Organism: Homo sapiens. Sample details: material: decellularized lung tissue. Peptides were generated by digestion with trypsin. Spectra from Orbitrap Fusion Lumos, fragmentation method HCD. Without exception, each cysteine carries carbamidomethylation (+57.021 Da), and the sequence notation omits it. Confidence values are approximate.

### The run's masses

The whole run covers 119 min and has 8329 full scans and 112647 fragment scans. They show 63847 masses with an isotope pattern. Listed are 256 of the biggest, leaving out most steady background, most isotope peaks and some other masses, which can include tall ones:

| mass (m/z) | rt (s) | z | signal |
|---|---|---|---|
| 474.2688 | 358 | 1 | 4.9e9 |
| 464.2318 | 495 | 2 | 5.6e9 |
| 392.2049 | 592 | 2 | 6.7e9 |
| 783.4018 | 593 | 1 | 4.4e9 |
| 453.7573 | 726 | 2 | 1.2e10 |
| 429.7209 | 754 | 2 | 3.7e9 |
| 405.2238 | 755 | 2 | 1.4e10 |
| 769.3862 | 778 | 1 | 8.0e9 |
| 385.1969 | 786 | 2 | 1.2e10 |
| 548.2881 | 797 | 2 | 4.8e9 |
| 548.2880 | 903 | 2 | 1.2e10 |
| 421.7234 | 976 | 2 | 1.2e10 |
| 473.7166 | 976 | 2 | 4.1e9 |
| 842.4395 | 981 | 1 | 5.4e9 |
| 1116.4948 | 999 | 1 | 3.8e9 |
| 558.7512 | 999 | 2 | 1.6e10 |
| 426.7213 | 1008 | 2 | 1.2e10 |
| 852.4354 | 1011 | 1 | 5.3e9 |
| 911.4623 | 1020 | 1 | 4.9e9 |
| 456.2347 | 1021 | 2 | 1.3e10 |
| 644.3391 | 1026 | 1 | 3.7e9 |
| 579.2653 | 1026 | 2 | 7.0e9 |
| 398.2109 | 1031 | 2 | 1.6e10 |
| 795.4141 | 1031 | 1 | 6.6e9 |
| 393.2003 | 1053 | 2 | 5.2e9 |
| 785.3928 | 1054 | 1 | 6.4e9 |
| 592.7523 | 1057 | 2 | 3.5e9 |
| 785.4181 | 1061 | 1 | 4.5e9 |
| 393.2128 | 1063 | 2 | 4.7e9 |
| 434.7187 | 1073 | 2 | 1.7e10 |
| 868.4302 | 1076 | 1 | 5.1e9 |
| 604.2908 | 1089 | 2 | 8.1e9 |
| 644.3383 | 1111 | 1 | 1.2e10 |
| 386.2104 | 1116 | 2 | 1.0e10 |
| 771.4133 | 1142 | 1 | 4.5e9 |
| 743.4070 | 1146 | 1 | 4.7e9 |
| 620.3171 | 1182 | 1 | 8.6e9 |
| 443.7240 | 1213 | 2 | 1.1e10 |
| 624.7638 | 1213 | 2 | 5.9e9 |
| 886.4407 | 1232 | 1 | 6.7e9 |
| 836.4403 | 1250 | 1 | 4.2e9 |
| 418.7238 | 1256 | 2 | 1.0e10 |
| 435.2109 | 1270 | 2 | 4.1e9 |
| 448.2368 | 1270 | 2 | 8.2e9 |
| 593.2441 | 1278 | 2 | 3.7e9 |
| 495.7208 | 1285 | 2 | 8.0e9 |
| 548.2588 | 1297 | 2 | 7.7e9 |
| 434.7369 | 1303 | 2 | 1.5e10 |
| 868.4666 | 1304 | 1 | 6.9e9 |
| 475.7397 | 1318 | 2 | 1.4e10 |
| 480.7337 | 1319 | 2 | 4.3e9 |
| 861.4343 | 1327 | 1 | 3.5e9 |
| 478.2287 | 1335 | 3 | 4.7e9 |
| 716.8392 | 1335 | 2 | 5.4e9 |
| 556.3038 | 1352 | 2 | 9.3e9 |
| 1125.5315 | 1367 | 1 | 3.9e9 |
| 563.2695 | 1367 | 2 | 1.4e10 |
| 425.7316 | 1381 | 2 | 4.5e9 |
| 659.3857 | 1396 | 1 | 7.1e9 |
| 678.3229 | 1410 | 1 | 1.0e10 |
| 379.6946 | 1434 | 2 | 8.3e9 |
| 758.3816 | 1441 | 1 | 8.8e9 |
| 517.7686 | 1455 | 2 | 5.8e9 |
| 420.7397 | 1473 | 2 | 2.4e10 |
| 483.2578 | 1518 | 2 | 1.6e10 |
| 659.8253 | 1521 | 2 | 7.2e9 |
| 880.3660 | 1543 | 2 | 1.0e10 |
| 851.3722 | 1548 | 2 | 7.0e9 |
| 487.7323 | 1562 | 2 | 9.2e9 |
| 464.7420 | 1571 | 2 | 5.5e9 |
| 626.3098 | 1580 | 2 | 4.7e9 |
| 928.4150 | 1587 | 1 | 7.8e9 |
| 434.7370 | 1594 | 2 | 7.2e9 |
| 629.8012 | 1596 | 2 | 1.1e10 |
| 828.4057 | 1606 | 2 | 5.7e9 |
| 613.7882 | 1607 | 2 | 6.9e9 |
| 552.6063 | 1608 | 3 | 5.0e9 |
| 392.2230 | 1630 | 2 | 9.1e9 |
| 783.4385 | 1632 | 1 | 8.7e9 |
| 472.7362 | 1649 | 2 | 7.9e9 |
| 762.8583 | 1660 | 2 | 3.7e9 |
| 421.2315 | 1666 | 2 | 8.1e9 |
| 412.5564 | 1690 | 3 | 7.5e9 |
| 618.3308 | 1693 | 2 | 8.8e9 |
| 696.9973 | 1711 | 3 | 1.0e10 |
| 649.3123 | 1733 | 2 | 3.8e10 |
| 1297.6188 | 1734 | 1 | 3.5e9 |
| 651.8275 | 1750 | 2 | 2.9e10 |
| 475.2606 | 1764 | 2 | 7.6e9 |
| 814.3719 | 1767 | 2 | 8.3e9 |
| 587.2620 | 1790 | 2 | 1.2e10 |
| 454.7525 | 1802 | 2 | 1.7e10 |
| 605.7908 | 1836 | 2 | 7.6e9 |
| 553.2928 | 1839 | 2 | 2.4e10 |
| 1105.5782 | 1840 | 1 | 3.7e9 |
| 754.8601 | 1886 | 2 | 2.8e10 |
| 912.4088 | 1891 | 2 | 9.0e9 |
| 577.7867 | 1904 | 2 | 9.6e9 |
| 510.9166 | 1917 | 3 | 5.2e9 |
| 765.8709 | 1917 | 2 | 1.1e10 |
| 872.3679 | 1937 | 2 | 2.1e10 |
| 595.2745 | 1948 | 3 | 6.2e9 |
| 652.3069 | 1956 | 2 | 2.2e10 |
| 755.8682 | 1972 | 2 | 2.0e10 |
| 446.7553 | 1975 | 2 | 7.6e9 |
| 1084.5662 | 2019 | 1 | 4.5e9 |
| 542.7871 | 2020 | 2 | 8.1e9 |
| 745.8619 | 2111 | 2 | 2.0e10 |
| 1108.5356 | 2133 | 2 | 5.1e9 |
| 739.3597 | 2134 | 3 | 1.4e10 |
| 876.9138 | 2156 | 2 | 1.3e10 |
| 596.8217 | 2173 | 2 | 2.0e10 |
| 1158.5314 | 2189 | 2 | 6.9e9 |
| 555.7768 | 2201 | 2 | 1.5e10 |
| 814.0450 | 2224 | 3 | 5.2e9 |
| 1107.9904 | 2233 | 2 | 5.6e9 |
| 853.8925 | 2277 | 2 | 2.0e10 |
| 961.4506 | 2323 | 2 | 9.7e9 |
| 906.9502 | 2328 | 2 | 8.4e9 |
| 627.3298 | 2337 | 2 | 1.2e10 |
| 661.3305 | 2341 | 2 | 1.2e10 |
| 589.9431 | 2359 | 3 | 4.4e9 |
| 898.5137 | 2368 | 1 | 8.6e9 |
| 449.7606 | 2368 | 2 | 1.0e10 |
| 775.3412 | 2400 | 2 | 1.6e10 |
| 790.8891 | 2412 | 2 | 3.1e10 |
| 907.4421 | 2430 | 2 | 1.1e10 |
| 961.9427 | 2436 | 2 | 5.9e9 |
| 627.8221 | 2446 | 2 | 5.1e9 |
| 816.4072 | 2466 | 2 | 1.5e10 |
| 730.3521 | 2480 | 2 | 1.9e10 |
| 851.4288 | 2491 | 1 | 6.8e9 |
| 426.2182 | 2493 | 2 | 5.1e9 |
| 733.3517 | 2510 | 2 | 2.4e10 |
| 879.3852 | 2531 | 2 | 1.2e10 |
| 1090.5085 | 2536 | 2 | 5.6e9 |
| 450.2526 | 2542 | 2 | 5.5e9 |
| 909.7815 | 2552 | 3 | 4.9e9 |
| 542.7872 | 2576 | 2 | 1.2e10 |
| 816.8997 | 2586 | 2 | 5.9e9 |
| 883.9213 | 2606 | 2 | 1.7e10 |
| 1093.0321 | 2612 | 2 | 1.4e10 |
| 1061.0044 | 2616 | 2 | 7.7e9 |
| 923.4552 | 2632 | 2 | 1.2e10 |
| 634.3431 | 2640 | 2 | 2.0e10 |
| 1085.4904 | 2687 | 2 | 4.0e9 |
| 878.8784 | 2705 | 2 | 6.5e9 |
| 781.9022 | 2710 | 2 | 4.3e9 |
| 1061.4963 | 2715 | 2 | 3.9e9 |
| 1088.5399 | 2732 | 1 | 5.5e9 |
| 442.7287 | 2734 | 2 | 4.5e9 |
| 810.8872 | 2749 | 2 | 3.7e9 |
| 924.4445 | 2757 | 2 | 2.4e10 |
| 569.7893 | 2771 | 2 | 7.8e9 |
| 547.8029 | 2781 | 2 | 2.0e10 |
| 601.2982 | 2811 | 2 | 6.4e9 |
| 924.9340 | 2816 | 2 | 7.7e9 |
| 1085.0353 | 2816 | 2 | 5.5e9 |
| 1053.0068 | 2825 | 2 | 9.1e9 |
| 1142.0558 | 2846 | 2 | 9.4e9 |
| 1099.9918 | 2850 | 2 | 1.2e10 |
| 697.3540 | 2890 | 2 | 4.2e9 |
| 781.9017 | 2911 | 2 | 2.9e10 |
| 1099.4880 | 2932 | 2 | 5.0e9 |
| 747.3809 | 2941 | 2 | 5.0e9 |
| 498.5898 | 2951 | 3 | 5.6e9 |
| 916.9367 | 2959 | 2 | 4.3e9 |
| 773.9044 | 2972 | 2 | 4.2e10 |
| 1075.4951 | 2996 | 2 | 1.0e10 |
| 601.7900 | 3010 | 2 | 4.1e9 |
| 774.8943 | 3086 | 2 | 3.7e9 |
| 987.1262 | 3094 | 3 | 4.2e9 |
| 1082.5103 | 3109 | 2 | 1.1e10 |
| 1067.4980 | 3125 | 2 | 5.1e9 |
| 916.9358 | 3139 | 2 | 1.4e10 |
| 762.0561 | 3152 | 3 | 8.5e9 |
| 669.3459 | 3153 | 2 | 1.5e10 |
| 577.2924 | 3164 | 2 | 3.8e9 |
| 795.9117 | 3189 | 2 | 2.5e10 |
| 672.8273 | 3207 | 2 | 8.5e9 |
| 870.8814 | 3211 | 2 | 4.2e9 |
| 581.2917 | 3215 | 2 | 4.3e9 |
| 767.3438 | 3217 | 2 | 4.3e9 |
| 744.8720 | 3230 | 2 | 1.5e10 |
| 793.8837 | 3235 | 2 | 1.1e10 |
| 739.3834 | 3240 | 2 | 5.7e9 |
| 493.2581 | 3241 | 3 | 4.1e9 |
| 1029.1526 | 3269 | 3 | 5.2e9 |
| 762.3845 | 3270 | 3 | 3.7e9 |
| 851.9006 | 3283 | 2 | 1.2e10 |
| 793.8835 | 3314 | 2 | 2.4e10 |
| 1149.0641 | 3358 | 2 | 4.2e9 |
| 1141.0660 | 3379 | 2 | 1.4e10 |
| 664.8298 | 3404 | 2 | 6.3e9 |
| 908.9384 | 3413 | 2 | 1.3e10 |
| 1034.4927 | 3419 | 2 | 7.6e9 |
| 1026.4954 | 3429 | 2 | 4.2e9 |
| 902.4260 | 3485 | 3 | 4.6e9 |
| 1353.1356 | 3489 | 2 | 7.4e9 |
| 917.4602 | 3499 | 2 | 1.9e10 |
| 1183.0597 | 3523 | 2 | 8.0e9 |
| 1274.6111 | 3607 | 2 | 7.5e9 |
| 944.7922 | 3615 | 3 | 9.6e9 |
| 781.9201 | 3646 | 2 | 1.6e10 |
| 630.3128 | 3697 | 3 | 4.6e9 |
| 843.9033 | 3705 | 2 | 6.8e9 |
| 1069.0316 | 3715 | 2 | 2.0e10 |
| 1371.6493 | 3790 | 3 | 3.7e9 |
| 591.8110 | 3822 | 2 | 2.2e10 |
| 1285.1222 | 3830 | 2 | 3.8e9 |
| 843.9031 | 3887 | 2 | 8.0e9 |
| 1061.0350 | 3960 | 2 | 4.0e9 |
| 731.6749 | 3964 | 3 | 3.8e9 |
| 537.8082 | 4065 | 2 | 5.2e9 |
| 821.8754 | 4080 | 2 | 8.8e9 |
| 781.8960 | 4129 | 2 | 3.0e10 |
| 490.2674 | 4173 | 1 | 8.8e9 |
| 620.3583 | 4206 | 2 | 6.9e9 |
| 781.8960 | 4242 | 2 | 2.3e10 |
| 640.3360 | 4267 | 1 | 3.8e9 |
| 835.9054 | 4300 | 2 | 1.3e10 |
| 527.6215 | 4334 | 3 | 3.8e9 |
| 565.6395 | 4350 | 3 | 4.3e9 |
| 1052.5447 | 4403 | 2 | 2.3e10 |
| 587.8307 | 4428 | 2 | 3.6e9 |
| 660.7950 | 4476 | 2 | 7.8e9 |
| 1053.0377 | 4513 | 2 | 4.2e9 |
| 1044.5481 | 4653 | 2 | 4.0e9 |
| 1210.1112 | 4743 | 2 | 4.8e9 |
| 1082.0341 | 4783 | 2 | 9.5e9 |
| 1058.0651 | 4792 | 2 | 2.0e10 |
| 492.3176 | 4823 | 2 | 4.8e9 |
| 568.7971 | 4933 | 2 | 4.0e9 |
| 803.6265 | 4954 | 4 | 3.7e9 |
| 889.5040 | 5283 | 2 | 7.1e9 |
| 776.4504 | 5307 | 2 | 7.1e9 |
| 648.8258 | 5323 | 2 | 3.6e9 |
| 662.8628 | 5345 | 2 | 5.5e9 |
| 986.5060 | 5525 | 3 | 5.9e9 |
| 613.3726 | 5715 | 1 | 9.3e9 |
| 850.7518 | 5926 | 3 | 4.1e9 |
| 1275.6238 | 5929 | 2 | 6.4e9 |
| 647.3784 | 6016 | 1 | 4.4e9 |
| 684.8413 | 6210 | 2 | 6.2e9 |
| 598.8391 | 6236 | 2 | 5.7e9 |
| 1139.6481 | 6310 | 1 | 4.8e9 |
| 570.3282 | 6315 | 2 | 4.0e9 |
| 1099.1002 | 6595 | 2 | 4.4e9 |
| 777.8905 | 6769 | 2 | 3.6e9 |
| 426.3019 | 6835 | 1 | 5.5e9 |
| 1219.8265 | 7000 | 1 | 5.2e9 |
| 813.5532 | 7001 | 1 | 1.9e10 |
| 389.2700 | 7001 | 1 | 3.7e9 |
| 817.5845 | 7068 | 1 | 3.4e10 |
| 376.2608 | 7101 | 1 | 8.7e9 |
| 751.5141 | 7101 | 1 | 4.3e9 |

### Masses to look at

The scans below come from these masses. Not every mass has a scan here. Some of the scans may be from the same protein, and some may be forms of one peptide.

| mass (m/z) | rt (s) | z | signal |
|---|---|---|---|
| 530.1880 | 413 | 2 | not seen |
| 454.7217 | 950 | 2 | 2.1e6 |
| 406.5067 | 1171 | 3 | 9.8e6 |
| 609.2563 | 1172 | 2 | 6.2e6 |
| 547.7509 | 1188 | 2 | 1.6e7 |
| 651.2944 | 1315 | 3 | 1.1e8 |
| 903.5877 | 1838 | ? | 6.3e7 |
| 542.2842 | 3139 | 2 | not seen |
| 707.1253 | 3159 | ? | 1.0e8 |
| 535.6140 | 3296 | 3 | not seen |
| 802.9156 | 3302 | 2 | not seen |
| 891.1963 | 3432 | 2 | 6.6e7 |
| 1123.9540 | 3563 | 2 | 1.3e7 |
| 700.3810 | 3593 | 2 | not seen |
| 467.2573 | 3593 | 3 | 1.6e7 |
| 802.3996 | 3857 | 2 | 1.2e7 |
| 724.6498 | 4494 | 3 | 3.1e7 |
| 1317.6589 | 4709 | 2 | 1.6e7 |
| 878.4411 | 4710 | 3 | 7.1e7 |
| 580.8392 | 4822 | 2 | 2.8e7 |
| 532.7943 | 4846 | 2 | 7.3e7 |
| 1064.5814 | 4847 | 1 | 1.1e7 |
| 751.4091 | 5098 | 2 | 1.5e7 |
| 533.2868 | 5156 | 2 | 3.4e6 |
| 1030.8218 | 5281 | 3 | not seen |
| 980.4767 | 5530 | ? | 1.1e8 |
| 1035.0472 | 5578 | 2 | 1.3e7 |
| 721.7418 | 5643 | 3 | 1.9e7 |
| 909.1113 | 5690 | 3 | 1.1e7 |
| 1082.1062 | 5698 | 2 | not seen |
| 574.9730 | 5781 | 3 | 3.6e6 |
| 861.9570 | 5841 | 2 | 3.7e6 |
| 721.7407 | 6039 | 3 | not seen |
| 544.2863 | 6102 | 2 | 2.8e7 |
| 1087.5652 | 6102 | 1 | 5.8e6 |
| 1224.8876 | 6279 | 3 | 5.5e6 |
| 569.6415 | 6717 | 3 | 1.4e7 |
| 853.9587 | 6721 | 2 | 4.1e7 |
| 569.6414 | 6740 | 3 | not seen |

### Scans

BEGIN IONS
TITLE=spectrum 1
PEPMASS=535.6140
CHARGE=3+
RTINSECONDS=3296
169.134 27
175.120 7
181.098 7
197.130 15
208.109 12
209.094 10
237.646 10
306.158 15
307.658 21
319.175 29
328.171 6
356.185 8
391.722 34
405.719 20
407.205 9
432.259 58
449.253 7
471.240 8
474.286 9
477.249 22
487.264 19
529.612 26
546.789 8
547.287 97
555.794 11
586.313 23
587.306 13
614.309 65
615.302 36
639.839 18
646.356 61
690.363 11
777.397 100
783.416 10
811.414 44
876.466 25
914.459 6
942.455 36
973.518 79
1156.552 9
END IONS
Fragment annotation:
  175.120 y1
  319.175 y3
  432.259 y4
  547.287 y5
  646.356 y6
  777.397 y7
  876.466 y8
  973.518 y9
  487.264 y9 2+
  555.794 y10 2+
  639.839 y12 2+
  690.363 y13 2+
  546.789 y10-H2O 2+
  208.109 b2-H2O
  209.094 b2-NH3
  477.249 b5-H2O
  614.309 b6-H2O
  307.658 b6-H2O 2+
  356.185 b7-H2O 2+
  811.414 b8-NH3
  405.719 b8-H2O 2+
  942.455 b9-NH3
  471.240 b9-H2O 2+
  1156.552 b11-NH3
  529.612 p-H2O 3+
  169.134 int. PV-CO
  197.130 int. PV
  306.158 int. PAH
  328.171 int. PVM
  407.205 int. TPAH
Ranking: {"QPTPAHPVMVDLSGR": 0.99}
Protein: Laminin subunit alpha-3 (LAMA3, Q16787)

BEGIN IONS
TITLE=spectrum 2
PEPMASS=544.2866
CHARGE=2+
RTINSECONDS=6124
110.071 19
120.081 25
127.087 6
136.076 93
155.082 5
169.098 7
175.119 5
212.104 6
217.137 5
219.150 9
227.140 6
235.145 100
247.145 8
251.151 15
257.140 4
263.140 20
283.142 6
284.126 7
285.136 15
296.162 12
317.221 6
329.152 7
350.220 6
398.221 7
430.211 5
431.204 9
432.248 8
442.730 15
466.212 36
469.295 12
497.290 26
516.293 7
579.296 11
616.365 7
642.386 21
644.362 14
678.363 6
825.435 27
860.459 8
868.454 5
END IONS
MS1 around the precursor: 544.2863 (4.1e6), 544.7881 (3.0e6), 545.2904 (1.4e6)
Fragment annotation:
  329.152 y2
  466.212 y3
  579.296 y4
  678.363 y5
  825.435 y6
  263.140 b2
  235.145 a2
  219.150 int. VF-CO
  247.145 int. VF
  251.151 int. IH
  257.140 int. HF-CO
  285.136 int. HF
  350.220 int. VIH
  398.221 int. IHF
  497.290 int. FVIH
  110.071 imm. H
  120.081 imm. F
  136.076 imm. Y
Ranking: {"YVFVIHFY": 0.99}
Protein: Laminin subunit alpha-3 (LAMA3, Q16787)

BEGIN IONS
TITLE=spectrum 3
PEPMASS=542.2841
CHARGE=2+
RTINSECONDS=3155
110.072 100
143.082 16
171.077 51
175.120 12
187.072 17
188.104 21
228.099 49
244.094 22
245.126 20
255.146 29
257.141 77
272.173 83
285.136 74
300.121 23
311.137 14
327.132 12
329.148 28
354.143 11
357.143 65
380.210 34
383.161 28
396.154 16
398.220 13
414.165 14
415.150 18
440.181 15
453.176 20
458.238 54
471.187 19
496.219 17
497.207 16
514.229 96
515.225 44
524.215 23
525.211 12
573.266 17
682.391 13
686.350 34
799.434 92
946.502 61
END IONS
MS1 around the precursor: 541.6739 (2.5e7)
Fragment annotation:
  175.120 y1
  272.173 y2
  458.238 y4
  573.266 y5
  686.350 y6
  799.434 y7
  946.502 y8
  285.136 b2
  398.220 b3
  255.146 y2-NH3
  380.210 b3-H2O
  257.141 a2
  187.072 int. GE
  110.072 imm. H
Ranking: {"HFLLDGEPR": 0.99}
Protein: Laminin subunit alpha-3 (LAMA3, Q16787)

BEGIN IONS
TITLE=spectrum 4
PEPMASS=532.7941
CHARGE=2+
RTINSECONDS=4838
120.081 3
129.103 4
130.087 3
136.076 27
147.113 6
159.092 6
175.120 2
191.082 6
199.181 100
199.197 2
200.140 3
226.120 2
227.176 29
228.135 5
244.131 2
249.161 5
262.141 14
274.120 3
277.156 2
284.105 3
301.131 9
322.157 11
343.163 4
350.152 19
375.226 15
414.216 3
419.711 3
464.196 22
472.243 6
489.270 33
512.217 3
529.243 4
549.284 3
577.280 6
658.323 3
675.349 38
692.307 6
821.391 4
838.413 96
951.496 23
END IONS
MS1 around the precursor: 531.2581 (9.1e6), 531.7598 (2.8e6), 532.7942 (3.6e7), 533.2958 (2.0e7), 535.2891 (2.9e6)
Fragment annotation:
  147.113 y1
  262.141 y2
  375.226 y3
  489.270 y4
  675.349 y5
  838.413 y6
  419.711 y6 2+
  951.496 y7
  227.176 b2
  129.103 y1-H2O
  130.087 y1-NH3
  244.131 y2-H2O
  472.243 y4-NH3
  658.323 y5-NH3
  821.391 y6-NH3
  199.181 a2
  200.140 int. NL-CO
  228.135 int. NL
  249.161 int. LY-CO
  277.156 int. LY
  301.131 int. WN
  322.157 int. YW-CO
  343.163 int. NLD
  350.152 int. YW
  414.216 int. WNL
  464.196 int. YWN
  529.243 int. WNLD
  577.280 int. LYWN
  136.076 imm. Y
  159.092 imm. W
Ranking: {"LLYWNLDK": 0.99}
Protein: Laminin subunit alpha-3 (LAMA3, Q16787)

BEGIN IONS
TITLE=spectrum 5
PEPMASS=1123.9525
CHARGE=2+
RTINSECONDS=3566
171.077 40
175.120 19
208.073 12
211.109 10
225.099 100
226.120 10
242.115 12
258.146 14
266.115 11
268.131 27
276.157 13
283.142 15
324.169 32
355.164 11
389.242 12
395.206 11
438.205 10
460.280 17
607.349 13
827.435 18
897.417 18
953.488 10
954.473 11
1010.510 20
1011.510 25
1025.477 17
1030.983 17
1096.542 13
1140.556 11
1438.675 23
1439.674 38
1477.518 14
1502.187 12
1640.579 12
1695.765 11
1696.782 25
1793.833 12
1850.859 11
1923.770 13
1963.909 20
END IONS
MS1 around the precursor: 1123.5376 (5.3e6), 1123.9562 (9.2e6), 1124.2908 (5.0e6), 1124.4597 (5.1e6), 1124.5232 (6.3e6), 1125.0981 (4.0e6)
Fragment annotation:
  276.157 y2
  389.242 y3
  460.280 y4
  607.349 y5
  827.435 y7
  225.099 b2
  324.169 b3
  1477.518 b14
  1640.579 b15
  258.146 y2-H2O
Ranking: {"SHVGGDSCDTCEDGYFALEK": 0.90}
Protein: Laminin subunit alpha-3 (LAMA3, Q16787)

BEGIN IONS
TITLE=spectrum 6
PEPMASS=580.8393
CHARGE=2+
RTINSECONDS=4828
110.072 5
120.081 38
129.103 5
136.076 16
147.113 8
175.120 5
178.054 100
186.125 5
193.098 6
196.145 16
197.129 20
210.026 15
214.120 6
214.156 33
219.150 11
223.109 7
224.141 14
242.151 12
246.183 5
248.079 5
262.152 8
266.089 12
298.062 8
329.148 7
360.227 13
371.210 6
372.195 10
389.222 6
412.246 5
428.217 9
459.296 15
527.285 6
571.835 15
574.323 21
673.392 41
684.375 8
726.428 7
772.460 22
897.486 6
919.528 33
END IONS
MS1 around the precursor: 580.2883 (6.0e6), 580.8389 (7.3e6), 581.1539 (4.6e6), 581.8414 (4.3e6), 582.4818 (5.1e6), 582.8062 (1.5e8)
Fragment annotation:
  147.113 y1
  246.183 y2
  360.227 y3
  459.296 y4
  574.323 y5
  673.392 y6
  772.460 y7
  919.528 y8
  242.151 b2
  389.222 b3
  129.103 y1-H2O
  224.141 b2-H2O
  371.210 b3-H2O
  372.195 b3-NH3
  684.375 b6-H2O
  897.486 b8-H2O
  214.156 a2
  571.835 p-H2O 2+
  186.125 int. VN-CO
  214.120 int. VN
  329.148 int. DVN
  428.217 int. VDVN
  120.081 imm. F
Ranking: {"QLFVVDVNVK": 0.99}
Protein: Laminin subunit alpha-3 (LAMA3, Q16787)

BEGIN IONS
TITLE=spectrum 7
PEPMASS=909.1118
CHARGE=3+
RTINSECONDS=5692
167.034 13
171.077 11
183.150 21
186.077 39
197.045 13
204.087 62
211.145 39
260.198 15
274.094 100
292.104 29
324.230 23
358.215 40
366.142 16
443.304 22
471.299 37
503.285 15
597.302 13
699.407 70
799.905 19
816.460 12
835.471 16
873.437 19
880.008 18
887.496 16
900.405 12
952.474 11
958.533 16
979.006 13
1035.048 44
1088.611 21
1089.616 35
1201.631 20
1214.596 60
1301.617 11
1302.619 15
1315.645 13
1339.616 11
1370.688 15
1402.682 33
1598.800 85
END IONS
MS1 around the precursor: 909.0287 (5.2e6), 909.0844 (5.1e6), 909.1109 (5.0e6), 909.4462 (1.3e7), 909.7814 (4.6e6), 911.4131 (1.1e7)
Fragment annotation:
  260.198 y2
  503.285 y5
  699.407 y7
  1214.596 y12
  1315.645 y13
  1402.682 y14
  1598.800 y16
  799.905 y16 2+
  873.437 y17 2+
  211.145 b2
  324.230 b3
  471.299 b4
  1370.688 b13
  183.150 a2
  443.304 a4
  186.077 HexNAc-H2O
  204.087 HexNAc
  274.094 NeuAc-H2O
  292.104 NeuAc
  366.142 HexHexNAc
  1035.048 Y0 2+
  358.215 int. PIF
Ranking: {"IPIFPVSTPSSEDPVAGDIK, carrying O-linked sugar of composition HexNAc1Hex1NeuAc1 (+656.228 Da) at an undetermined site": 0.90}
Protein: Laminin subunit alpha-3 (LAMA3, Q16787)

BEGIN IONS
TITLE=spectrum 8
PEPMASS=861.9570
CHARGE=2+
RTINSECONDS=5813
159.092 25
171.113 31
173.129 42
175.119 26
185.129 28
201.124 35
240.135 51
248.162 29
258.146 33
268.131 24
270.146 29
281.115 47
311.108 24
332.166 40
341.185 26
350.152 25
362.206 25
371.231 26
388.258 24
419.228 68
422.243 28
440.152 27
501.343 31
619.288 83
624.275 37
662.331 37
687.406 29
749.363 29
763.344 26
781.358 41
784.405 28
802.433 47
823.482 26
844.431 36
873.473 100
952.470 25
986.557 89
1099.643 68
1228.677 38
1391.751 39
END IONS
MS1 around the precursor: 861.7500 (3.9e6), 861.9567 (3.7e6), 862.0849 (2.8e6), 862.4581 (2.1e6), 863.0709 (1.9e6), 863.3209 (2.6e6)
Fragment annotation:
  388.258 y3
  501.343 y4
  687.406 y6
  802.433 y7
  873.473 y8
  986.557 y9
  1099.643 y10
  1228.677 y11
  1391.751 y12
  185.129 b2
  332.166 b3
  624.275 b5
  371.231 y3-NH3
  311.108 int. M[+15.9949]Y
  440.152 int. M[+15.9949]YE
Ranking: {"IAM[+15.9949]YELLADADIQLK": 0.99}
Protein: Laminin subunit alpha-3 (LAMA3, Q16787)

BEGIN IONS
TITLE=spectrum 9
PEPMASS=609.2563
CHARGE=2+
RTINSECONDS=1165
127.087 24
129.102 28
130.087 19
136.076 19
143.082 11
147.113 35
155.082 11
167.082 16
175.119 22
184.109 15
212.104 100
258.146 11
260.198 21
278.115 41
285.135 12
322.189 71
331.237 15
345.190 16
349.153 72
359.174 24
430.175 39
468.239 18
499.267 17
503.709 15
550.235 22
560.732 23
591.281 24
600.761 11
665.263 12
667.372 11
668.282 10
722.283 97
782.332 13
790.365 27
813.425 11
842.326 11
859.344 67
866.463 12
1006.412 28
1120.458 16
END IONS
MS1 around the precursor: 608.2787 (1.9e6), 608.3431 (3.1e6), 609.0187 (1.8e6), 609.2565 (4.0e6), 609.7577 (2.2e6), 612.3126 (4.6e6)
Fragment annotation:
  147.113 y1
  550.235 y4
  665.263 y5
  722.283 y6
  859.344 y7
  430.175 y7 2+
  1006.412 y8
  503.709 y8 2+
  1120.458 y9
  560.732 y9 2+
  212.104 b2
  359.174 b3
  668.282 b6
  782.332 b7
  129.102 y1-H2O
  130.087 y1-NH3
  258.146 y2-H2O
  842.326 y7-NH3
  184.109 a2
  285.135 int. FH
Ranking: {"PNFHGDNCEK": 0.99}
Protein: Laminin subunit alpha-3 (LAMA3, Q16787)

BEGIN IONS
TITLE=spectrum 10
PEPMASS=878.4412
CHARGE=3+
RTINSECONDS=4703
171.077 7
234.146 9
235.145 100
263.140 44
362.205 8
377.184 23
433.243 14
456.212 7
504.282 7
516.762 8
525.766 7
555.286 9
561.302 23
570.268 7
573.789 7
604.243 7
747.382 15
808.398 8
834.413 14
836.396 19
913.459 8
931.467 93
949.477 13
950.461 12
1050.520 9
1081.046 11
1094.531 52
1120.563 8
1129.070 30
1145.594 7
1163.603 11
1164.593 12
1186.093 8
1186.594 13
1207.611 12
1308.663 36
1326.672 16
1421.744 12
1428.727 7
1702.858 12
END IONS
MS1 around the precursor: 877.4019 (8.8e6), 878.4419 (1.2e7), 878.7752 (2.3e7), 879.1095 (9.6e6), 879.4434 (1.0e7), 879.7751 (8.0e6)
Fragment annotation:
  234.146 y2
  362.205 y3
  433.243 y4
  504.282 y5
  561.302 y6
  747.382 y7
  834.413 y8
  1094.531 y10
  1207.611 y11
  1308.663 y12
  1421.744 y13
  1129.070 y22 2+
  1186.093 y23 2+
  263.140 b2
  377.184 b3
  1702.858 b16
  1120.563 y22-NH3 2+
  235.145 a2
  456.212 int. PGTEA
  570.268 int. PSWGAA
  1186.594 y23 2+ iso1
Ranking: {"YVNPGTEAVSGHITIYPSWGAAQSK": 0.99}
Protein: Laminin subunit alpha-3 (LAMA3, Q16787)

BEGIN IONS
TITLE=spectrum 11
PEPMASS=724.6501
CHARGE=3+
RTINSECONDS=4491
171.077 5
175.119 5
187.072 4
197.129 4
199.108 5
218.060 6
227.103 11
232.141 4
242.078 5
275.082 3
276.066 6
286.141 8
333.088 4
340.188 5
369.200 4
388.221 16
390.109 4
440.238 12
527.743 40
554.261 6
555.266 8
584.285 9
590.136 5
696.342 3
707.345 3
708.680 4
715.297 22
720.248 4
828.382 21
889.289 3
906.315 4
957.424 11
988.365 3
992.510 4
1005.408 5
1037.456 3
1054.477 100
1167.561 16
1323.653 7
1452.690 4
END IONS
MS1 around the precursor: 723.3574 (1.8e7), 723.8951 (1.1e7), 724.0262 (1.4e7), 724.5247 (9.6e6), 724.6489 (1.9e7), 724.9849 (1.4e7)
Fragment annotation:
  175.119 y1
  232.141 y2
  369.200 y3
  440.238 y4
  555.266 y5
  715.297 y6
  828.382 y7
  957.424 y8
  1054.477 y9
  527.743 y9 2+
  1167.561 y10
  584.285 y10 2+
  1323.653 y12
  1452.690 y13
  218.060 b2
  333.088 b3
  720.248 b6
  906.315 b8
  1037.456 y9-NH3
  590.136 b5-NH3
  889.289 b8-NH3
  187.072 int. EG
  199.108 int. PE-CO
  227.103 int. PE
  275.082 int. CN
  276.066 int. CD
  286.141 int. EGV
  340.188 int. LPE
  390.109 int. DCN
Ranking: {"GCDCNLEGVLPEICDAHGR": 0.99}
Protein: Laminin subunit alpha-3 (LAMA3, Q16787)

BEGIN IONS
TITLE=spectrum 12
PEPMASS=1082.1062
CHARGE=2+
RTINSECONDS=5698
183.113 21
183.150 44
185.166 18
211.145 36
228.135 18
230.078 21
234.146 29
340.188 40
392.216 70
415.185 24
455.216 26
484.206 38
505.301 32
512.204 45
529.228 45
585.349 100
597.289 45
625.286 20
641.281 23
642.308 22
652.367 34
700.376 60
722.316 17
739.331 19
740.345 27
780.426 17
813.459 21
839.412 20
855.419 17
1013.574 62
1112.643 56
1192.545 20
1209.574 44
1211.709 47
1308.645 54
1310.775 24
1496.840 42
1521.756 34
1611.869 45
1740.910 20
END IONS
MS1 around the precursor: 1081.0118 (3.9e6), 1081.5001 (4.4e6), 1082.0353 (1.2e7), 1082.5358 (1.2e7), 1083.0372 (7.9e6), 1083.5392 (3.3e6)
Fragment annotation:
  585.349 y6
  700.376 y7
  813.459 y8
  1013.574 y10
  1112.643 y11
  1211.709 y12
  1310.775 y13
  1496.840 y15
  1611.869 y16
  1740.910 y17
  185.166 a2
  340.188 int. PLE
  415.185 int. LEN[+0.9840]G
  455.216 int. PLEN[+0.9840]
  641.281 int. PLEN[+0.9840]GE
Ranking: {"IVPLEN[+0.9840]GEVVVSLIN[+0.9840]GRPGAK": 0.98}
Protein: Laminin subunit alpha-3 (LAMA3, Q16787)

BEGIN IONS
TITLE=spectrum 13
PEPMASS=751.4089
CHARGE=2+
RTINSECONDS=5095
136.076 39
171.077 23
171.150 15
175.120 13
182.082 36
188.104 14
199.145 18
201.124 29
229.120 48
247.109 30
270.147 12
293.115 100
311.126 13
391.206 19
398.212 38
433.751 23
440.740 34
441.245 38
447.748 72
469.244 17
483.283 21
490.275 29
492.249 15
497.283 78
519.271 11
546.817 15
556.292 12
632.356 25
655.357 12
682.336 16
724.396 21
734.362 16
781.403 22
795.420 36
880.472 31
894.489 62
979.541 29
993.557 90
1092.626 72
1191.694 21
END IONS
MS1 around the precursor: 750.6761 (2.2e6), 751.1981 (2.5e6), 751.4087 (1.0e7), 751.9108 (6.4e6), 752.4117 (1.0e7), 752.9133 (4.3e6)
Fragment annotation:
  182.082 y1
  311.126 y2
  632.356 b6
  795.420 b7
  398.212 b7 2+
  894.489 b8
  447.748 b8 2+
  993.557 b9
  497.283 b9 2+
  1092.626 b10
  546.817 b10 2+
  1191.694 b11
  293.115 y2-H2O
  171.150 int. VV-CO
  199.145 int. VV
  201.124 int. VE-CO
  229.120 int. VE
  519.271 int. PQVGH
  682.336 int. PQVGHY
  136.076 imm. Y
Ranking: {"IPQVGHYVVVVEY": 0.99}
Protein: Laminin subunit alpha-3 (LAMA3, Q16787)

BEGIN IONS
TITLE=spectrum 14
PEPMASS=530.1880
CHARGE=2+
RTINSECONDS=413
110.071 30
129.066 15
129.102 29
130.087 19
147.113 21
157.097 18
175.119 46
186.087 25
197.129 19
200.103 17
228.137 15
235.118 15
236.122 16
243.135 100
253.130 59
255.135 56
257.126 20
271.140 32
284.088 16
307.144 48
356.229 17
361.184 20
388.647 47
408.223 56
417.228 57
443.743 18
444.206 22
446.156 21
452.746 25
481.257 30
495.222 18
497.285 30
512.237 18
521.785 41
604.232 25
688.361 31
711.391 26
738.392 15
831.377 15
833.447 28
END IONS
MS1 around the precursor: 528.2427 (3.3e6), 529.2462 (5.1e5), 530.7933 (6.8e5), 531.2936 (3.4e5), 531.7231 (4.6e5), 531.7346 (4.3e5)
Fragment annotation:
  147.113 y1
  307.144 y2
  444.206 y3
  604.232 y4
  388.647 y6 2+
  446.156 y7 2+
  284.088 b3
  129.102 y1-H2O
  130.087 y1-NH3
  110.071 imm. H
Ranking: {"[-17.0265]-QGDGDCHCK": 0.99}
Protein: Laminin subunit alpha-3 (LAMA3, Q16787)

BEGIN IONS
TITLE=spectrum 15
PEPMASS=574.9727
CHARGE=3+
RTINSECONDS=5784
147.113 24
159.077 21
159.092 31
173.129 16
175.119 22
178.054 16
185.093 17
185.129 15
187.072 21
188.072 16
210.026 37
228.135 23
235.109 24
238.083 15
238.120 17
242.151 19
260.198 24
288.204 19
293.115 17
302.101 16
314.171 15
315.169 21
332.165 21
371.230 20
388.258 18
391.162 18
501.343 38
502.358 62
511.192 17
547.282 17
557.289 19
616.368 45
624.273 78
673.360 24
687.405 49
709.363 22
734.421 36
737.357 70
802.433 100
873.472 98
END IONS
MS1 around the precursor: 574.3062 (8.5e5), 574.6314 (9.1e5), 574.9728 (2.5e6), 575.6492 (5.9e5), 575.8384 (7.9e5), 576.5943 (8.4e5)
The same neutral mass as scan 8, in a different charge state and at about the same time. Shared peaks include scan 8's b2, b3, b5, y3, y4, y6, y7 and y8.
Fragment annotation:
  147.113 y1
  260.198 y2
  388.258 y3
  501.343 y4
  616.368 y5
  687.405 y6
  802.433 y7
  873.472 y8
  185.129 b2
  332.165 b3
  624.273 b5
  737.357 b6
  371.230 y3-NH3
  673.360 b6-CH4SO
  709.363 a6
  159.077 int. AD-CO
  187.072 int. AD
  242.151 int. IQ
  293.115 int. YE
  302.101 int. DAD
  511.192 int. AM[+15.9949]YE
Ranking: {"IAM[+15.9949]YELLADADIQLK": 0.99}
Protein: Laminin subunit alpha-3 (LAMA3, Q16787)

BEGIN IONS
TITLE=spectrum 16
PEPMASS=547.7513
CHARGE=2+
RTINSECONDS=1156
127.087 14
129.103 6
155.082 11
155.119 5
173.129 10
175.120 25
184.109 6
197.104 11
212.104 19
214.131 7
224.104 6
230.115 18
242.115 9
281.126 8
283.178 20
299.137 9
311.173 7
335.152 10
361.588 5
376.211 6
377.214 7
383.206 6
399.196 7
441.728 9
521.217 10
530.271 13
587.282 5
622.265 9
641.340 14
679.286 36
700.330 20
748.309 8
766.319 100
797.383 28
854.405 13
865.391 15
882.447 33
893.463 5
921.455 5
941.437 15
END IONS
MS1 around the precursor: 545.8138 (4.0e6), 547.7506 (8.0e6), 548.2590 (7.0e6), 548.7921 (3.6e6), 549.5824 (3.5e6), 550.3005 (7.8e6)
Fragment annotation:
  175.120 y1
  335.152 y2
  521.217 y4
  622.265 y5
  679.286 y6
  766.319 y7
  865.391 y8
  230.115 b3
  748.309 y7-H2O
  212.104 b3-H2O
  311.173 b4-H2O
Ranking: {"AGTVSGTGECR": 0.99}
Protein: Laminin subunit alpha-3 (LAMA3, Q16787)

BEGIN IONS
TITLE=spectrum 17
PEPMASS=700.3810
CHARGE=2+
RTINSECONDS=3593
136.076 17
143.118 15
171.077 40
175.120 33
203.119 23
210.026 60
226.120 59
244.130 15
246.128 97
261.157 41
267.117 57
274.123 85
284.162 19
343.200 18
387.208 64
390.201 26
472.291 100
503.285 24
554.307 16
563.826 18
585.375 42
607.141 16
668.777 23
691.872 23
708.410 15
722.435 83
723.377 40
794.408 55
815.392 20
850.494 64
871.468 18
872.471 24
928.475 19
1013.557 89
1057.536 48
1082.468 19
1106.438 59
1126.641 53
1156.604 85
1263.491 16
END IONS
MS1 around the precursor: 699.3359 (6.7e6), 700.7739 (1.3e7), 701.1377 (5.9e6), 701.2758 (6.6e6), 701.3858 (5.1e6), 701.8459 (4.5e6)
Fragment annotation:
  175.120 y1
  472.291 y4
  585.375 y5
  722.435 y6
  850.494 y7
  1013.557 y8
  1126.641 y9
  563.826 y9 2+
  274.123 b2
  387.208 b3
  815.392 b6
  928.475 b7
  246.128 a2
  691.872 p-NH3 2+
  136.076 imm. Y
Ranking: {"CLLYQHLPVTR": 0.99}
Protein: Laminin subunit alpha-3 (LAMA3, Q16787)

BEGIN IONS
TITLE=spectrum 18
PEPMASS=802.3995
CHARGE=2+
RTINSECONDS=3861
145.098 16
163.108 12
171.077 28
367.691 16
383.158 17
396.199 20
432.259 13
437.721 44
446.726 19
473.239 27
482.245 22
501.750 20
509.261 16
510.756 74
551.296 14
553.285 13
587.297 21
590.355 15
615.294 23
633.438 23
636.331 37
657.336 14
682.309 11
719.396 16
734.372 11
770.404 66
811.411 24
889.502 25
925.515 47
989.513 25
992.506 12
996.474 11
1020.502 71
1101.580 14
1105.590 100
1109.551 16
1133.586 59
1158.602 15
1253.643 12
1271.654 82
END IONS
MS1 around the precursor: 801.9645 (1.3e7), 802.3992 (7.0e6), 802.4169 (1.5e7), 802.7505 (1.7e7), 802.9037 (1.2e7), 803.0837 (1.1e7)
Fragment annotation:
  432.259 y4
  446.726 y8 2+
  989.513 y9
  615.294 b6
  811.411 b8
  437.721 y8-H2O 2+
  925.515 y9-CH4SO
  1109.551 y10-NH3
  587.297 a6
  770.404 p-CH4SO 2+
Ranking: {"[-17.0265]-QPTPAHPVM[+15.9949]VDLSGR": 0.90}
Protein: Laminin subunit alpha-3 (LAMA3, Q16787)

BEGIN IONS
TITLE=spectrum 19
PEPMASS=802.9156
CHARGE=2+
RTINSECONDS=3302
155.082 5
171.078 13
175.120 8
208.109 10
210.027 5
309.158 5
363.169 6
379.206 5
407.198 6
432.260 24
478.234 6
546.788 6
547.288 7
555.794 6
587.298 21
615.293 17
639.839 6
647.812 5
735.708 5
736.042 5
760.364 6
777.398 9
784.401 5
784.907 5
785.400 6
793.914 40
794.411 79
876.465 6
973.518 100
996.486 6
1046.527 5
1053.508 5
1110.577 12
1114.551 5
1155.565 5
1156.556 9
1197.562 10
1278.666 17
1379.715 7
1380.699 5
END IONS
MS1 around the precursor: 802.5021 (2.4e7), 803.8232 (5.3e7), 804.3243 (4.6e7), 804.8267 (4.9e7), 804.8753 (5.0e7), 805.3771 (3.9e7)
The same neutral mass as scan 1, at another charge and at about the same time. Shared peaks include scan 1's y1, y4, y5, y7, y8, y9, y10 2+ and y12 2+.
Fragment annotation:
  175.120 y1
  432.260 y4
  547.288 y5
  777.398 y7
  876.465 y8
  973.518 y9
  1110.577 y10
  555.794 y10 2+
  1278.666 y12
  639.839 y12 2+
  1379.715 y13
  587.298 b11 2+
  760.364 y7-NH3
  546.788 y10-H2O 2+
  208.109 b2-H2O
  309.158 b3-H2O
  407.198 b4-NH3
  478.234 b5-NH3
  615.293 b6-NH3
  1155.565 b11-H2O
  1156.556 b11-NH3
  793.914 p-H2O 2+
  794.411 p-NH3 2+
Ranking: {"QPTPAHPVMVDLSGR": 0.99}
Protein: Laminin subunit alpha-3 (LAMA3, Q16787)

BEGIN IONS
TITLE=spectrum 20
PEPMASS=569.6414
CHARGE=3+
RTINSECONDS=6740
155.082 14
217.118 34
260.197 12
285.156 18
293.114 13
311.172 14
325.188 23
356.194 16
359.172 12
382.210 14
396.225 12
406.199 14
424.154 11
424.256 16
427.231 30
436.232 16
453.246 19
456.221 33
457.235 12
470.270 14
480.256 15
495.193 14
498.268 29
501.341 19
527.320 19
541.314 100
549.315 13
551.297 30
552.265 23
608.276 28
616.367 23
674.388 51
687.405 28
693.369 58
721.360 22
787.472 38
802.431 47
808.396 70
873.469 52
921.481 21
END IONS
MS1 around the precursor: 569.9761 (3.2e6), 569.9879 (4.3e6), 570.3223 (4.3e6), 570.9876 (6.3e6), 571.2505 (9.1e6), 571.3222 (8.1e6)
Relative to scan 15, the neutral mass is about 15.99 Da lighter. The peaks in common include that scan's y2, y4, y5, y6, y7 and y8. Shifted by that mass: that scan's b5 to 608.276, b6 to 721.360.
Fragment annotation:
  260.197 y2
  501.341 y4
  616.367 y5
  687.405 y6
  802.431 y7
  873.469 y8
  608.276 b5
  721.360 b6
  541.314 y10-H2O 2+
  693.369 a6
  406.199 int. YEL
  424.154 int. MYE
  495.193 int. AMYE
Ranking: {"IAMYELLADADIQLK": 0.99}
Protein: Laminin subunit alpha-3 (LAMA3, Q16787)

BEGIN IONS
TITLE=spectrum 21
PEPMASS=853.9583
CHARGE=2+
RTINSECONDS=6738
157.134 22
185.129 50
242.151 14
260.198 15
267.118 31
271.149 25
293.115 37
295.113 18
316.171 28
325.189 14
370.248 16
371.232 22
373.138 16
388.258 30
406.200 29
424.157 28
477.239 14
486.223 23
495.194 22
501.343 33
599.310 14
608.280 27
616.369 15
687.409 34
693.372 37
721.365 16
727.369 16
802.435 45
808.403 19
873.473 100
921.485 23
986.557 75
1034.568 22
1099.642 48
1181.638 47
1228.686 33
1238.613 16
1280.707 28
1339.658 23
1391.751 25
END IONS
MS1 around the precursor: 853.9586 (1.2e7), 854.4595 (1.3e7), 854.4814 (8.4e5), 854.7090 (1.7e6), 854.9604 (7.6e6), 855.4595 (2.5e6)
The same neutral mass as scan 20, in a different charge state and at about the same time. Recurring here: scan 20's b5, b6, y2, y4, y5, y6, y7 and y8.
Fragment annotation:
  260.198 y2
  388.258 y3
  501.343 y4
  616.369 y5
  687.409 y6
  802.435 y7
  873.473 y8
  986.557 y9
  1099.642 y10
  1228.686 y11
  1391.751 y12
  185.129 b2
  316.171 b3
  608.280 b5
  721.365 b6
  370.248 y3-H2O
  371.232 y3-NH3
  157.134 a2
  242.151 int. IQ
  267.118 int. MY-CO
  293.115 int. YE
  295.113 int. MY
  373.138 int. ADAD
  406.200 int. YEL
  424.157 int. MYE
  495.194 int. AMYE
Ranking: {"IAMYELLADADIQLK": 0.99}
Protein: Laminin subunit alpha-3 (LAMA3, Q16787)
Probably mixed in: KADIVFLLDGSINFR (2+), giving y6 693.372, y7 808.403, y8 921.485, y9 1034.568, y10 1181.638, y11 1280.707

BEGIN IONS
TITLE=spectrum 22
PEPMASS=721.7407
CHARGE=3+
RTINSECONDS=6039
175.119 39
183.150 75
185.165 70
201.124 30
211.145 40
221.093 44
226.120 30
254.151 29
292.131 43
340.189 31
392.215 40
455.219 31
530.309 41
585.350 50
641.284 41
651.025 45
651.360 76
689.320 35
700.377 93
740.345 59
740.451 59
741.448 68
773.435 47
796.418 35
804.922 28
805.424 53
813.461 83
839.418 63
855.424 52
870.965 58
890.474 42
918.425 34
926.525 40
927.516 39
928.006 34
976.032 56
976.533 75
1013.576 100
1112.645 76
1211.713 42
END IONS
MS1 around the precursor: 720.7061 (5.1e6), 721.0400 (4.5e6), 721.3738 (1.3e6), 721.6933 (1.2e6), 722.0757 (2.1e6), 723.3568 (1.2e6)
The same neutral mass as scan 12, at another charge, but 6 min later. Shared peaks include that scan's y6, y7, y8, y10, y11 and y12.
Fragment annotation:
  585.350 y6
  700.377 y7
  813.461 y8
  1013.576 y10
  1112.645 y11
  1211.713 y12
  870.965 y17 2+
  927.516 y18 2+
  976.032 y19 2+
  651.025 y19 3+
  201.124 y2-NH3
  185.165 a2
  226.120 int. PGA
  340.189 int. PLE
  455.219 int. PLEN[+0.9840]
  641.284 int. PLEN[+0.9840]GE
  651.360 y19 3+ iso1
  976.533 y19 2+ iso1
Ranking: {"IVPLEN[+0.9840]GEVVVSLIN[+0.9840]GRPGAK": 0.90}
Protein: Laminin subunit alpha-3 (LAMA3, Q16787)

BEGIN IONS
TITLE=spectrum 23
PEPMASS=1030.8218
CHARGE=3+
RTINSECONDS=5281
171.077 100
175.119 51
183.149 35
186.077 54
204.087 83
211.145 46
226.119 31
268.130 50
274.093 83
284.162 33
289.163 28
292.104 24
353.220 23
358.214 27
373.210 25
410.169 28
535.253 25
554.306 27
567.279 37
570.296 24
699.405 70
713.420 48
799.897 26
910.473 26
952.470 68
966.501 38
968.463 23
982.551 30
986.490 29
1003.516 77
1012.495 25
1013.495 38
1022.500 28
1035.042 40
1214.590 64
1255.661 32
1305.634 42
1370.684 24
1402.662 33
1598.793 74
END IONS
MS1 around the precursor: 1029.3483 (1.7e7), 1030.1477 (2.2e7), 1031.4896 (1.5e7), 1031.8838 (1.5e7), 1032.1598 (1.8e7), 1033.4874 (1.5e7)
Fragment annotation: none
Ranking: none found

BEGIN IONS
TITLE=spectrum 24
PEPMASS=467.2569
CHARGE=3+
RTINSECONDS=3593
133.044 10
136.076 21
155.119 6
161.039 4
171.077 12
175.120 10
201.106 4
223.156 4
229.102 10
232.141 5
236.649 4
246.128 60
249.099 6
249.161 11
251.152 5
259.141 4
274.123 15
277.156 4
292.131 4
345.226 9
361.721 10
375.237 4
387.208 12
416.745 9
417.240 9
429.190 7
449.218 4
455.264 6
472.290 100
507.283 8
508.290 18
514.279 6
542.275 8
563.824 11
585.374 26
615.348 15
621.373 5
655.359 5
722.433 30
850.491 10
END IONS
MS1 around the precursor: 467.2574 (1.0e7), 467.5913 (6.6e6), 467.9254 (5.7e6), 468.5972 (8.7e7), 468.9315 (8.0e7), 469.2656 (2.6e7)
The same neutral mass as scan 17, in a different charge state and at about the same time. The peaks in common include that scan's b2, b3, y1, y4, y5, y6, y7 and y9 2+.
Fragment annotation:
  175.120 y1
  375.237 y3
  472.290 y4
  236.649 y4 2+
  585.374 y5
  722.433 y6
  361.721 y6 2+
  850.491 y7
  507.283 y8 2+
  563.824 y9 2+
  274.123 b2
  387.208 b3
  259.141 y2-NH3
  455.264 y4-NH3
  416.745 y7-H2O 2+
  417.240 y7-NH3 2+
  133.044 a1
  246.128 a2
  223.156 int. HL-CO
  249.161 int. LY-CO
  251.152 int. HL
  277.156 int. LY
  292.131 int. YQ
  429.190 int. YQH
  542.275 int. LYQH
  136.076 imm. Y
Ranking: {"CLLYQHLPVTR": 0.99}
Protein: Laminin subunit alpha-3 (LAMA3, Q16787)

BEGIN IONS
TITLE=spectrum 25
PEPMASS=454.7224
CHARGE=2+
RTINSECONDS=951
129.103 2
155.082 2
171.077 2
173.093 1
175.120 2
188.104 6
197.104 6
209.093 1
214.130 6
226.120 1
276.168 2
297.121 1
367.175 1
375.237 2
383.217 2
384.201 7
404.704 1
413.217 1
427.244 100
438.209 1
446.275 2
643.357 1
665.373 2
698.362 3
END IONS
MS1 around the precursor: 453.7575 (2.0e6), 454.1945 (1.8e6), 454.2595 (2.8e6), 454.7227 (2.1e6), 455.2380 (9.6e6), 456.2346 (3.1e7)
Fragment annotation:
  175.120 y1
  276.168 y2
  375.237 y3
  446.275 y4
  643.357 y6-CH4SO
  297.121 b3-H2O
  173.093 a2
Ranking: {"EANM[+15.9949]AVTR picked at isotope +1": 0.85}
Protein: Laminin subunit alpha-3 (LAMA3, Q16787)

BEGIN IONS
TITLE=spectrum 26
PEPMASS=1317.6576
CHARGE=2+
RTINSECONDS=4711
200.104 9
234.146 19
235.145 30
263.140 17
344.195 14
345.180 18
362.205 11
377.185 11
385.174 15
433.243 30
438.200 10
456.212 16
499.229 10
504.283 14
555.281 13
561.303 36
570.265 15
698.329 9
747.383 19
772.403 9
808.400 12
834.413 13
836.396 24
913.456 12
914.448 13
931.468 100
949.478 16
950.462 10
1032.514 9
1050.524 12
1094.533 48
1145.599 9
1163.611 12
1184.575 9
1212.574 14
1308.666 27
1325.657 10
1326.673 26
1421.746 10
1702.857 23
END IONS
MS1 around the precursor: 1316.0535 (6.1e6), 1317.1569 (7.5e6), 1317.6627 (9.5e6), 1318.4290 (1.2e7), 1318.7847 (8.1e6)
Fragment annotation:
  234.146 y2
  362.205 y3
  433.243 y4
  504.283 y5
  561.303 y6
  747.383 y7
  834.413 y8
  1094.533 y10
  1308.666 y12
  1421.746 y13
  263.140 b2
  377.185 b3
  1212.574 b12
  1325.657 b13
  1702.857 b16
  344.195 y3-H2O
  345.180 y3-NH3
  914.448 y9-NH3
  913.456 b9-H2O
  235.145 a2
  1184.575 a12
  200.104 int. AQ
  385.174 int. PGTE
  456.212 int. PGTEA
  499.229 int. PSWGA
  555.281 int. PGTEAV
Ranking: {"YVNPGTEAVSGHITIYPSWGAAQSK picked at isotope +1": 0.99}
Protein: Laminin subunit alpha-3 (LAMA3, Q16787)

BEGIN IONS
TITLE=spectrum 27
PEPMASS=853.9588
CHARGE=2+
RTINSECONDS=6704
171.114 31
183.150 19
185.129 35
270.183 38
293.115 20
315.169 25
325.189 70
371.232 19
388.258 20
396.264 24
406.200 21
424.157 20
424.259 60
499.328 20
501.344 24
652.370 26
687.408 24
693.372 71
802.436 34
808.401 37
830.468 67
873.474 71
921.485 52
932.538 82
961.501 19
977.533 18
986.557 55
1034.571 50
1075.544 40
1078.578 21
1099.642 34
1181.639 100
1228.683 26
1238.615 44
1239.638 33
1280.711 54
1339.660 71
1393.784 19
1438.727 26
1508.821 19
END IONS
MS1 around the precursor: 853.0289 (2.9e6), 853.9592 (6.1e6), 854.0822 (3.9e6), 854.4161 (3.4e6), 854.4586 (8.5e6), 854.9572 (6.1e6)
The same neutral mass as scan 20, in a different charge state. The peaks in common include that scan's y4, y6, y7 and y8.
Fragment annotation:
  388.258 y3
  501.344 y4
  687.408 y6
  802.436 y7
  873.474 y8
  986.557 y9
  1099.642 y10
  1228.683 y11
  185.129 b2
  371.232 y3-NH3
  406.200 int. YEL
  424.157 int. MYE
Ranking: {"IAMYELLADADIQLK": 0.99}
Protein: Laminin subunit alpha-3 (LAMA3, Q16787)
Probably mixed in: KADIVFLLDGSINFR (2+), giving b3 315.169, y6 693.372, y7 808.401, y8 921.485, y9 1034.571, y10 1181.639, y11 1280.711, y12 1393.784, y13 1508.821

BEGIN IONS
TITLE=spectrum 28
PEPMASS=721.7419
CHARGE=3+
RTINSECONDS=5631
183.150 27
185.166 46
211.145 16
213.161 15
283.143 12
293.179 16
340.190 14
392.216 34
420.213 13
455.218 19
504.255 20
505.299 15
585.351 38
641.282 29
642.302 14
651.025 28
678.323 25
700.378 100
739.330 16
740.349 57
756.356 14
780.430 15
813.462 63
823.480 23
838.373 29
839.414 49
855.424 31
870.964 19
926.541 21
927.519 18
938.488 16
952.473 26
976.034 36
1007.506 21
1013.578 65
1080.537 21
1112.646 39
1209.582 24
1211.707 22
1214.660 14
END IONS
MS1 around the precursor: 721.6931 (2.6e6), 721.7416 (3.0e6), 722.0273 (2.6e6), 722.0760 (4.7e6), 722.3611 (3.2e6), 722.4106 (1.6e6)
The same precursor as scan 22, but 7 min earlier. Shared peaks include that scan's y7, y8, y10, y11, y12, y17 2+, y19 2+ and y19 3+.
Fragment annotation:
  585.351 y6
  293.179 y6 2+
  700.378 y7
  813.462 y8
  926.541 y9
  1013.578 y10
  1112.646 y11
  1211.707 y12
  870.964 y17 2+
  976.034 y19 2+
  651.025 y19 3+
  213.161 b2
  185.166 a2
  183.150 int. PL-CO
  211.145 int. PL
  340.190 int. PLE
  455.218 int. PLEN[+0.9840]
  641.282 int. PLEN[+0.9840]GE
Ranking: {"IVPLEN[+0.9840]GEVVVSLIN[+0.9840]GRPGAK": 0.90}
Protein: Laminin subunit alpha-3 (LAMA3, Q16787)

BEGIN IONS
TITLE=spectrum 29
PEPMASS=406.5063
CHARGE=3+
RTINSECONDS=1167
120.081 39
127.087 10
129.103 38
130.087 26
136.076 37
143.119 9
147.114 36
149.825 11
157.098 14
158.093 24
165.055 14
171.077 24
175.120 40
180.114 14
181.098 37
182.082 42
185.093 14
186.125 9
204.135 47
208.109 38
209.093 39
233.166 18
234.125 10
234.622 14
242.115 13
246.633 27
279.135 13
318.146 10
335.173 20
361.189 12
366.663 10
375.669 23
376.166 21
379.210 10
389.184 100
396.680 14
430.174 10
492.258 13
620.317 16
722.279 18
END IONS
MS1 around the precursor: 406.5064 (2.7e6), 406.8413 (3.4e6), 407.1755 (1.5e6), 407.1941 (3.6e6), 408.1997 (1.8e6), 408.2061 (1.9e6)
The same neutral mass as scan 9, in a different charge state and at about the same time. Shared peaks include that scan's y1, y6 and y7 2+.
Fragment annotation:
  147.114 y1
  722.279 y6
  430.174 y7 2+
  129.103 y1-H2O
  130.087 y1-NH3
  120.081 imm. F
Ranking: {"PNFHGDNCEK": 0.75}
Protein: Laminin subunit alpha-3 (LAMA3, Q16787), if the peptide is right

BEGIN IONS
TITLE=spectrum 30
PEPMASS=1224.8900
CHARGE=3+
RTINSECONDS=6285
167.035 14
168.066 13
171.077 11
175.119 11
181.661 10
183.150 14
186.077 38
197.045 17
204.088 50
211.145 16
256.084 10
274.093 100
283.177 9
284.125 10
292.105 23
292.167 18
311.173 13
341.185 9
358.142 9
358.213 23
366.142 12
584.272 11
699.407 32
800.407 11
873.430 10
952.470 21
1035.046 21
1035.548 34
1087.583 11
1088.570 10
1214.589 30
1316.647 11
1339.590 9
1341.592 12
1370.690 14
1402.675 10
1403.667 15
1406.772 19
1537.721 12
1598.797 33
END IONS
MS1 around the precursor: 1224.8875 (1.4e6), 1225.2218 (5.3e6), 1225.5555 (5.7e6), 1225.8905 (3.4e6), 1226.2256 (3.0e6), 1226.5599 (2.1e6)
Fragment annotation: none
Ranking: unidentified

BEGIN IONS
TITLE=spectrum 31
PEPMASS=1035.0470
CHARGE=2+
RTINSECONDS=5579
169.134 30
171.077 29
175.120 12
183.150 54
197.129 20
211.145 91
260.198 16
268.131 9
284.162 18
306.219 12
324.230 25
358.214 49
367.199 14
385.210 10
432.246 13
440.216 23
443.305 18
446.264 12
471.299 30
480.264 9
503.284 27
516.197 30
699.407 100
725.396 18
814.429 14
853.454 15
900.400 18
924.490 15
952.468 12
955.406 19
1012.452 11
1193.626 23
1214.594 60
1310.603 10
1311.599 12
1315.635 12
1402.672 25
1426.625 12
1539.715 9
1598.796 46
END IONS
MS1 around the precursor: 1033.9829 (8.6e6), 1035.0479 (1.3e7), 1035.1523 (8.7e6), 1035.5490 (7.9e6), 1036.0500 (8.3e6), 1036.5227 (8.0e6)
Fragment annotation:
  260.198 y2
  432.246 y4
  503.284 y5
  699.407 y7
  814.429 y8
  1214.594 y12
  1315.635 y13
  1402.672 y14
  1598.796 y16
  211.145 b2
  324.230 b3
  471.299 b4
  306.219 b3-H2O
  183.150 a2
  443.305 a4
  169.134 int. PV-CO
  197.129 int. PV
  284.162 int. PVS
  358.214 int. PIF
  385.210 int. PVST
  440.216 int. PVAGD
  516.197 int. PSSED
Ranking: {"IPIFPVSTPSSEDPVAGDIK": 0.99}
Protein: Laminin subunit alpha-3 (LAMA3, Q16787)

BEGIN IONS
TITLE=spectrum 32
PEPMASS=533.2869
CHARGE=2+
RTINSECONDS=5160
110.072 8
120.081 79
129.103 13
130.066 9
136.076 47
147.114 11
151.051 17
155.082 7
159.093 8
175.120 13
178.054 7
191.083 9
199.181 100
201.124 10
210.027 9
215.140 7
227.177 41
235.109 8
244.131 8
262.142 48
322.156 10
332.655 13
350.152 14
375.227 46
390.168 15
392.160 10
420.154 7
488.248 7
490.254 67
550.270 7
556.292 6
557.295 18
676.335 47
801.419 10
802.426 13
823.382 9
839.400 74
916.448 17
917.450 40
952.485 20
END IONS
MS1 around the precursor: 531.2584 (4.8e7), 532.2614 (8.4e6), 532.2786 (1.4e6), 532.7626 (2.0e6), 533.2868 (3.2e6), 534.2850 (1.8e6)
Relative to scan 4, the neutral mass is about 0.99 Da heavier. Shared peaks include that scan's b2, y1, y2 and y3. Shifted by that mass: scan 4's y4 to 490.254, y5 to 676.335, y6 to 839.400, y7 to 952.485.
Fragment annotation:
  147.114 y1
  262.142 y2
  375.227 y3
  490.254 y4
  676.335 y5
  839.400 y6
  952.485 y7
  227.177 b2
  129.103 y1-H2O
  244.131 y2-H2O
  199.181 a2
  322.156 int. YW-CO
  350.152 int. YW
  136.076 imm. Y
  159.093 imm. W
Ranking: {"LLYWN[+0.9840]LDK": 0.99}
Protein: Laminin subunit alpha-3 (LAMA3, Q16787)

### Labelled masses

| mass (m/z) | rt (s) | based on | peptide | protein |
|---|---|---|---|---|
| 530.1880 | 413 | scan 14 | [-17.0265]-QGDGDCHCK | LAMA3 |
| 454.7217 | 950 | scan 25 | EANM[+15.9949]AVTR picked at isotope +1 | LAMA3 |
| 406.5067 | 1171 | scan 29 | PNFHGDNCEK (uncertain) | LAMA3, if the peptide is right |
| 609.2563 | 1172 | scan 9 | PNFHGDNCEK | LAMA3 |
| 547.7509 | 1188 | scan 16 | AGTVSGTGECR | LAMA3 |
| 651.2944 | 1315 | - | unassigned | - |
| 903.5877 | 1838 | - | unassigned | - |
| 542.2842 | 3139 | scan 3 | HFLLDGEPR | LAMA3 |
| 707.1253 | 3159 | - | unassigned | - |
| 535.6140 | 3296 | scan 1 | QPTPAHPVMVDLSGR | LAMA3 |
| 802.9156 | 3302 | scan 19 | QPTPAHPVMVDLSGR | LAMA3 |
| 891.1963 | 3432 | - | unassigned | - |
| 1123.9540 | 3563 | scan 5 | SHVGGDSCDTCEDGYFALEK | LAMA3 |
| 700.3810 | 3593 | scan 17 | CLLYQHLPVTR | LAMA3 |
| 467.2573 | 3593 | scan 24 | CLLYQHLPVTR | LAMA3 |
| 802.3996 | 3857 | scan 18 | [-17.0265]-QPTPAHPVM[+15.9949]VDLSGR | LAMA3 |
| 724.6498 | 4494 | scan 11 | GCDCNLEGVLPEICDAHGR | LAMA3 |
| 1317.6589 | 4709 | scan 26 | YVNPGTEAVSGHITIYPSWGAAQSK picked at isotope +1 | LAMA3 |
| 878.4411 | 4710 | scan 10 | YVNPGTEAVSGHITIYPSWGAAQSK | LAMA3 |
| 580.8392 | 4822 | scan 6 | QLFVVDVNVK | LAMA3 |
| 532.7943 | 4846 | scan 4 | LLYWNLDK | LAMA3 |
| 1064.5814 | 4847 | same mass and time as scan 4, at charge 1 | LLYWNLDK | LAMA3 |
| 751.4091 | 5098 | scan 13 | IPQVGHYVVVVEY | LAMA3 |
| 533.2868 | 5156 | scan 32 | LLYWN[+0.9840]LDK | LAMA3 |
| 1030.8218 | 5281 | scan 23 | unassigned | - |
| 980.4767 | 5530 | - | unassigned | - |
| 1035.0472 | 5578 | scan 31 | IPIFPVSTPSSEDPVAGDIK | LAMA3 |
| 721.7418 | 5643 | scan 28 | IVPLEN[+0.9840]GEVVVSLIN[+0.9840]GRPGAK | LAMA3 |
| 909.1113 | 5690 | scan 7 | IPIFPVSTPSSEDPVAGDIK with O-linked sugar of composition HexNAc1Hex1NeuAc1 (+656.228 Da) (unlocalised) | LAMA3 |
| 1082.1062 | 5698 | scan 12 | IVPLEN[+0.9840]GEVVVSLIN[+0.9840]GRPGAK | LAMA3 |
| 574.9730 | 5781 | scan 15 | IAM[+15.9949]YELLADADIQLK | LAMA3 |
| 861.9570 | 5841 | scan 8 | IAM[+15.9949]YELLADADIQLK | LAMA3 |
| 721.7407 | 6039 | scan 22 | IVPLEN[+0.9840]GEVVVSLIN[+0.9840]GRPGAK | LAMA3 |
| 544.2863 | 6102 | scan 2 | YVFVIHFY | LAMA3 |
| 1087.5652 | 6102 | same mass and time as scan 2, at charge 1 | YVFVIHFY | LAMA3 |
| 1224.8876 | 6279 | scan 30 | unassigned | - |
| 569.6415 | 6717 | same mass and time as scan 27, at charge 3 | IAMYELLADADIQLK | LAMA3 |
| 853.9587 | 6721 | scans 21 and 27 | IAMYELLADADIQLK | LAMA3 |
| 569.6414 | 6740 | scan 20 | IAMYELLADADIQLK | LAMA3 |

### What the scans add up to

- Scans 1, 2, 3, 4, 5, 6, 7, 8, 9, 10, 11, 12, 13, 14, 15, 16, 17, 18, 19, 20, 21, 22, 24, 25, 26, 27, 28, 31 and 32: 17 peptides of Laminin subunit alpha-3 (LAMA3, Q16787). These scans cover residues 201-208, 221-241, 447-456, 470-508, 615-622, 636-675, 791-815, 891-901, 912-920, 926-940, 950-962, 968-977, 1009-1023 and 1127-1134 of its 3333 residues. Scan 29 may belong here too.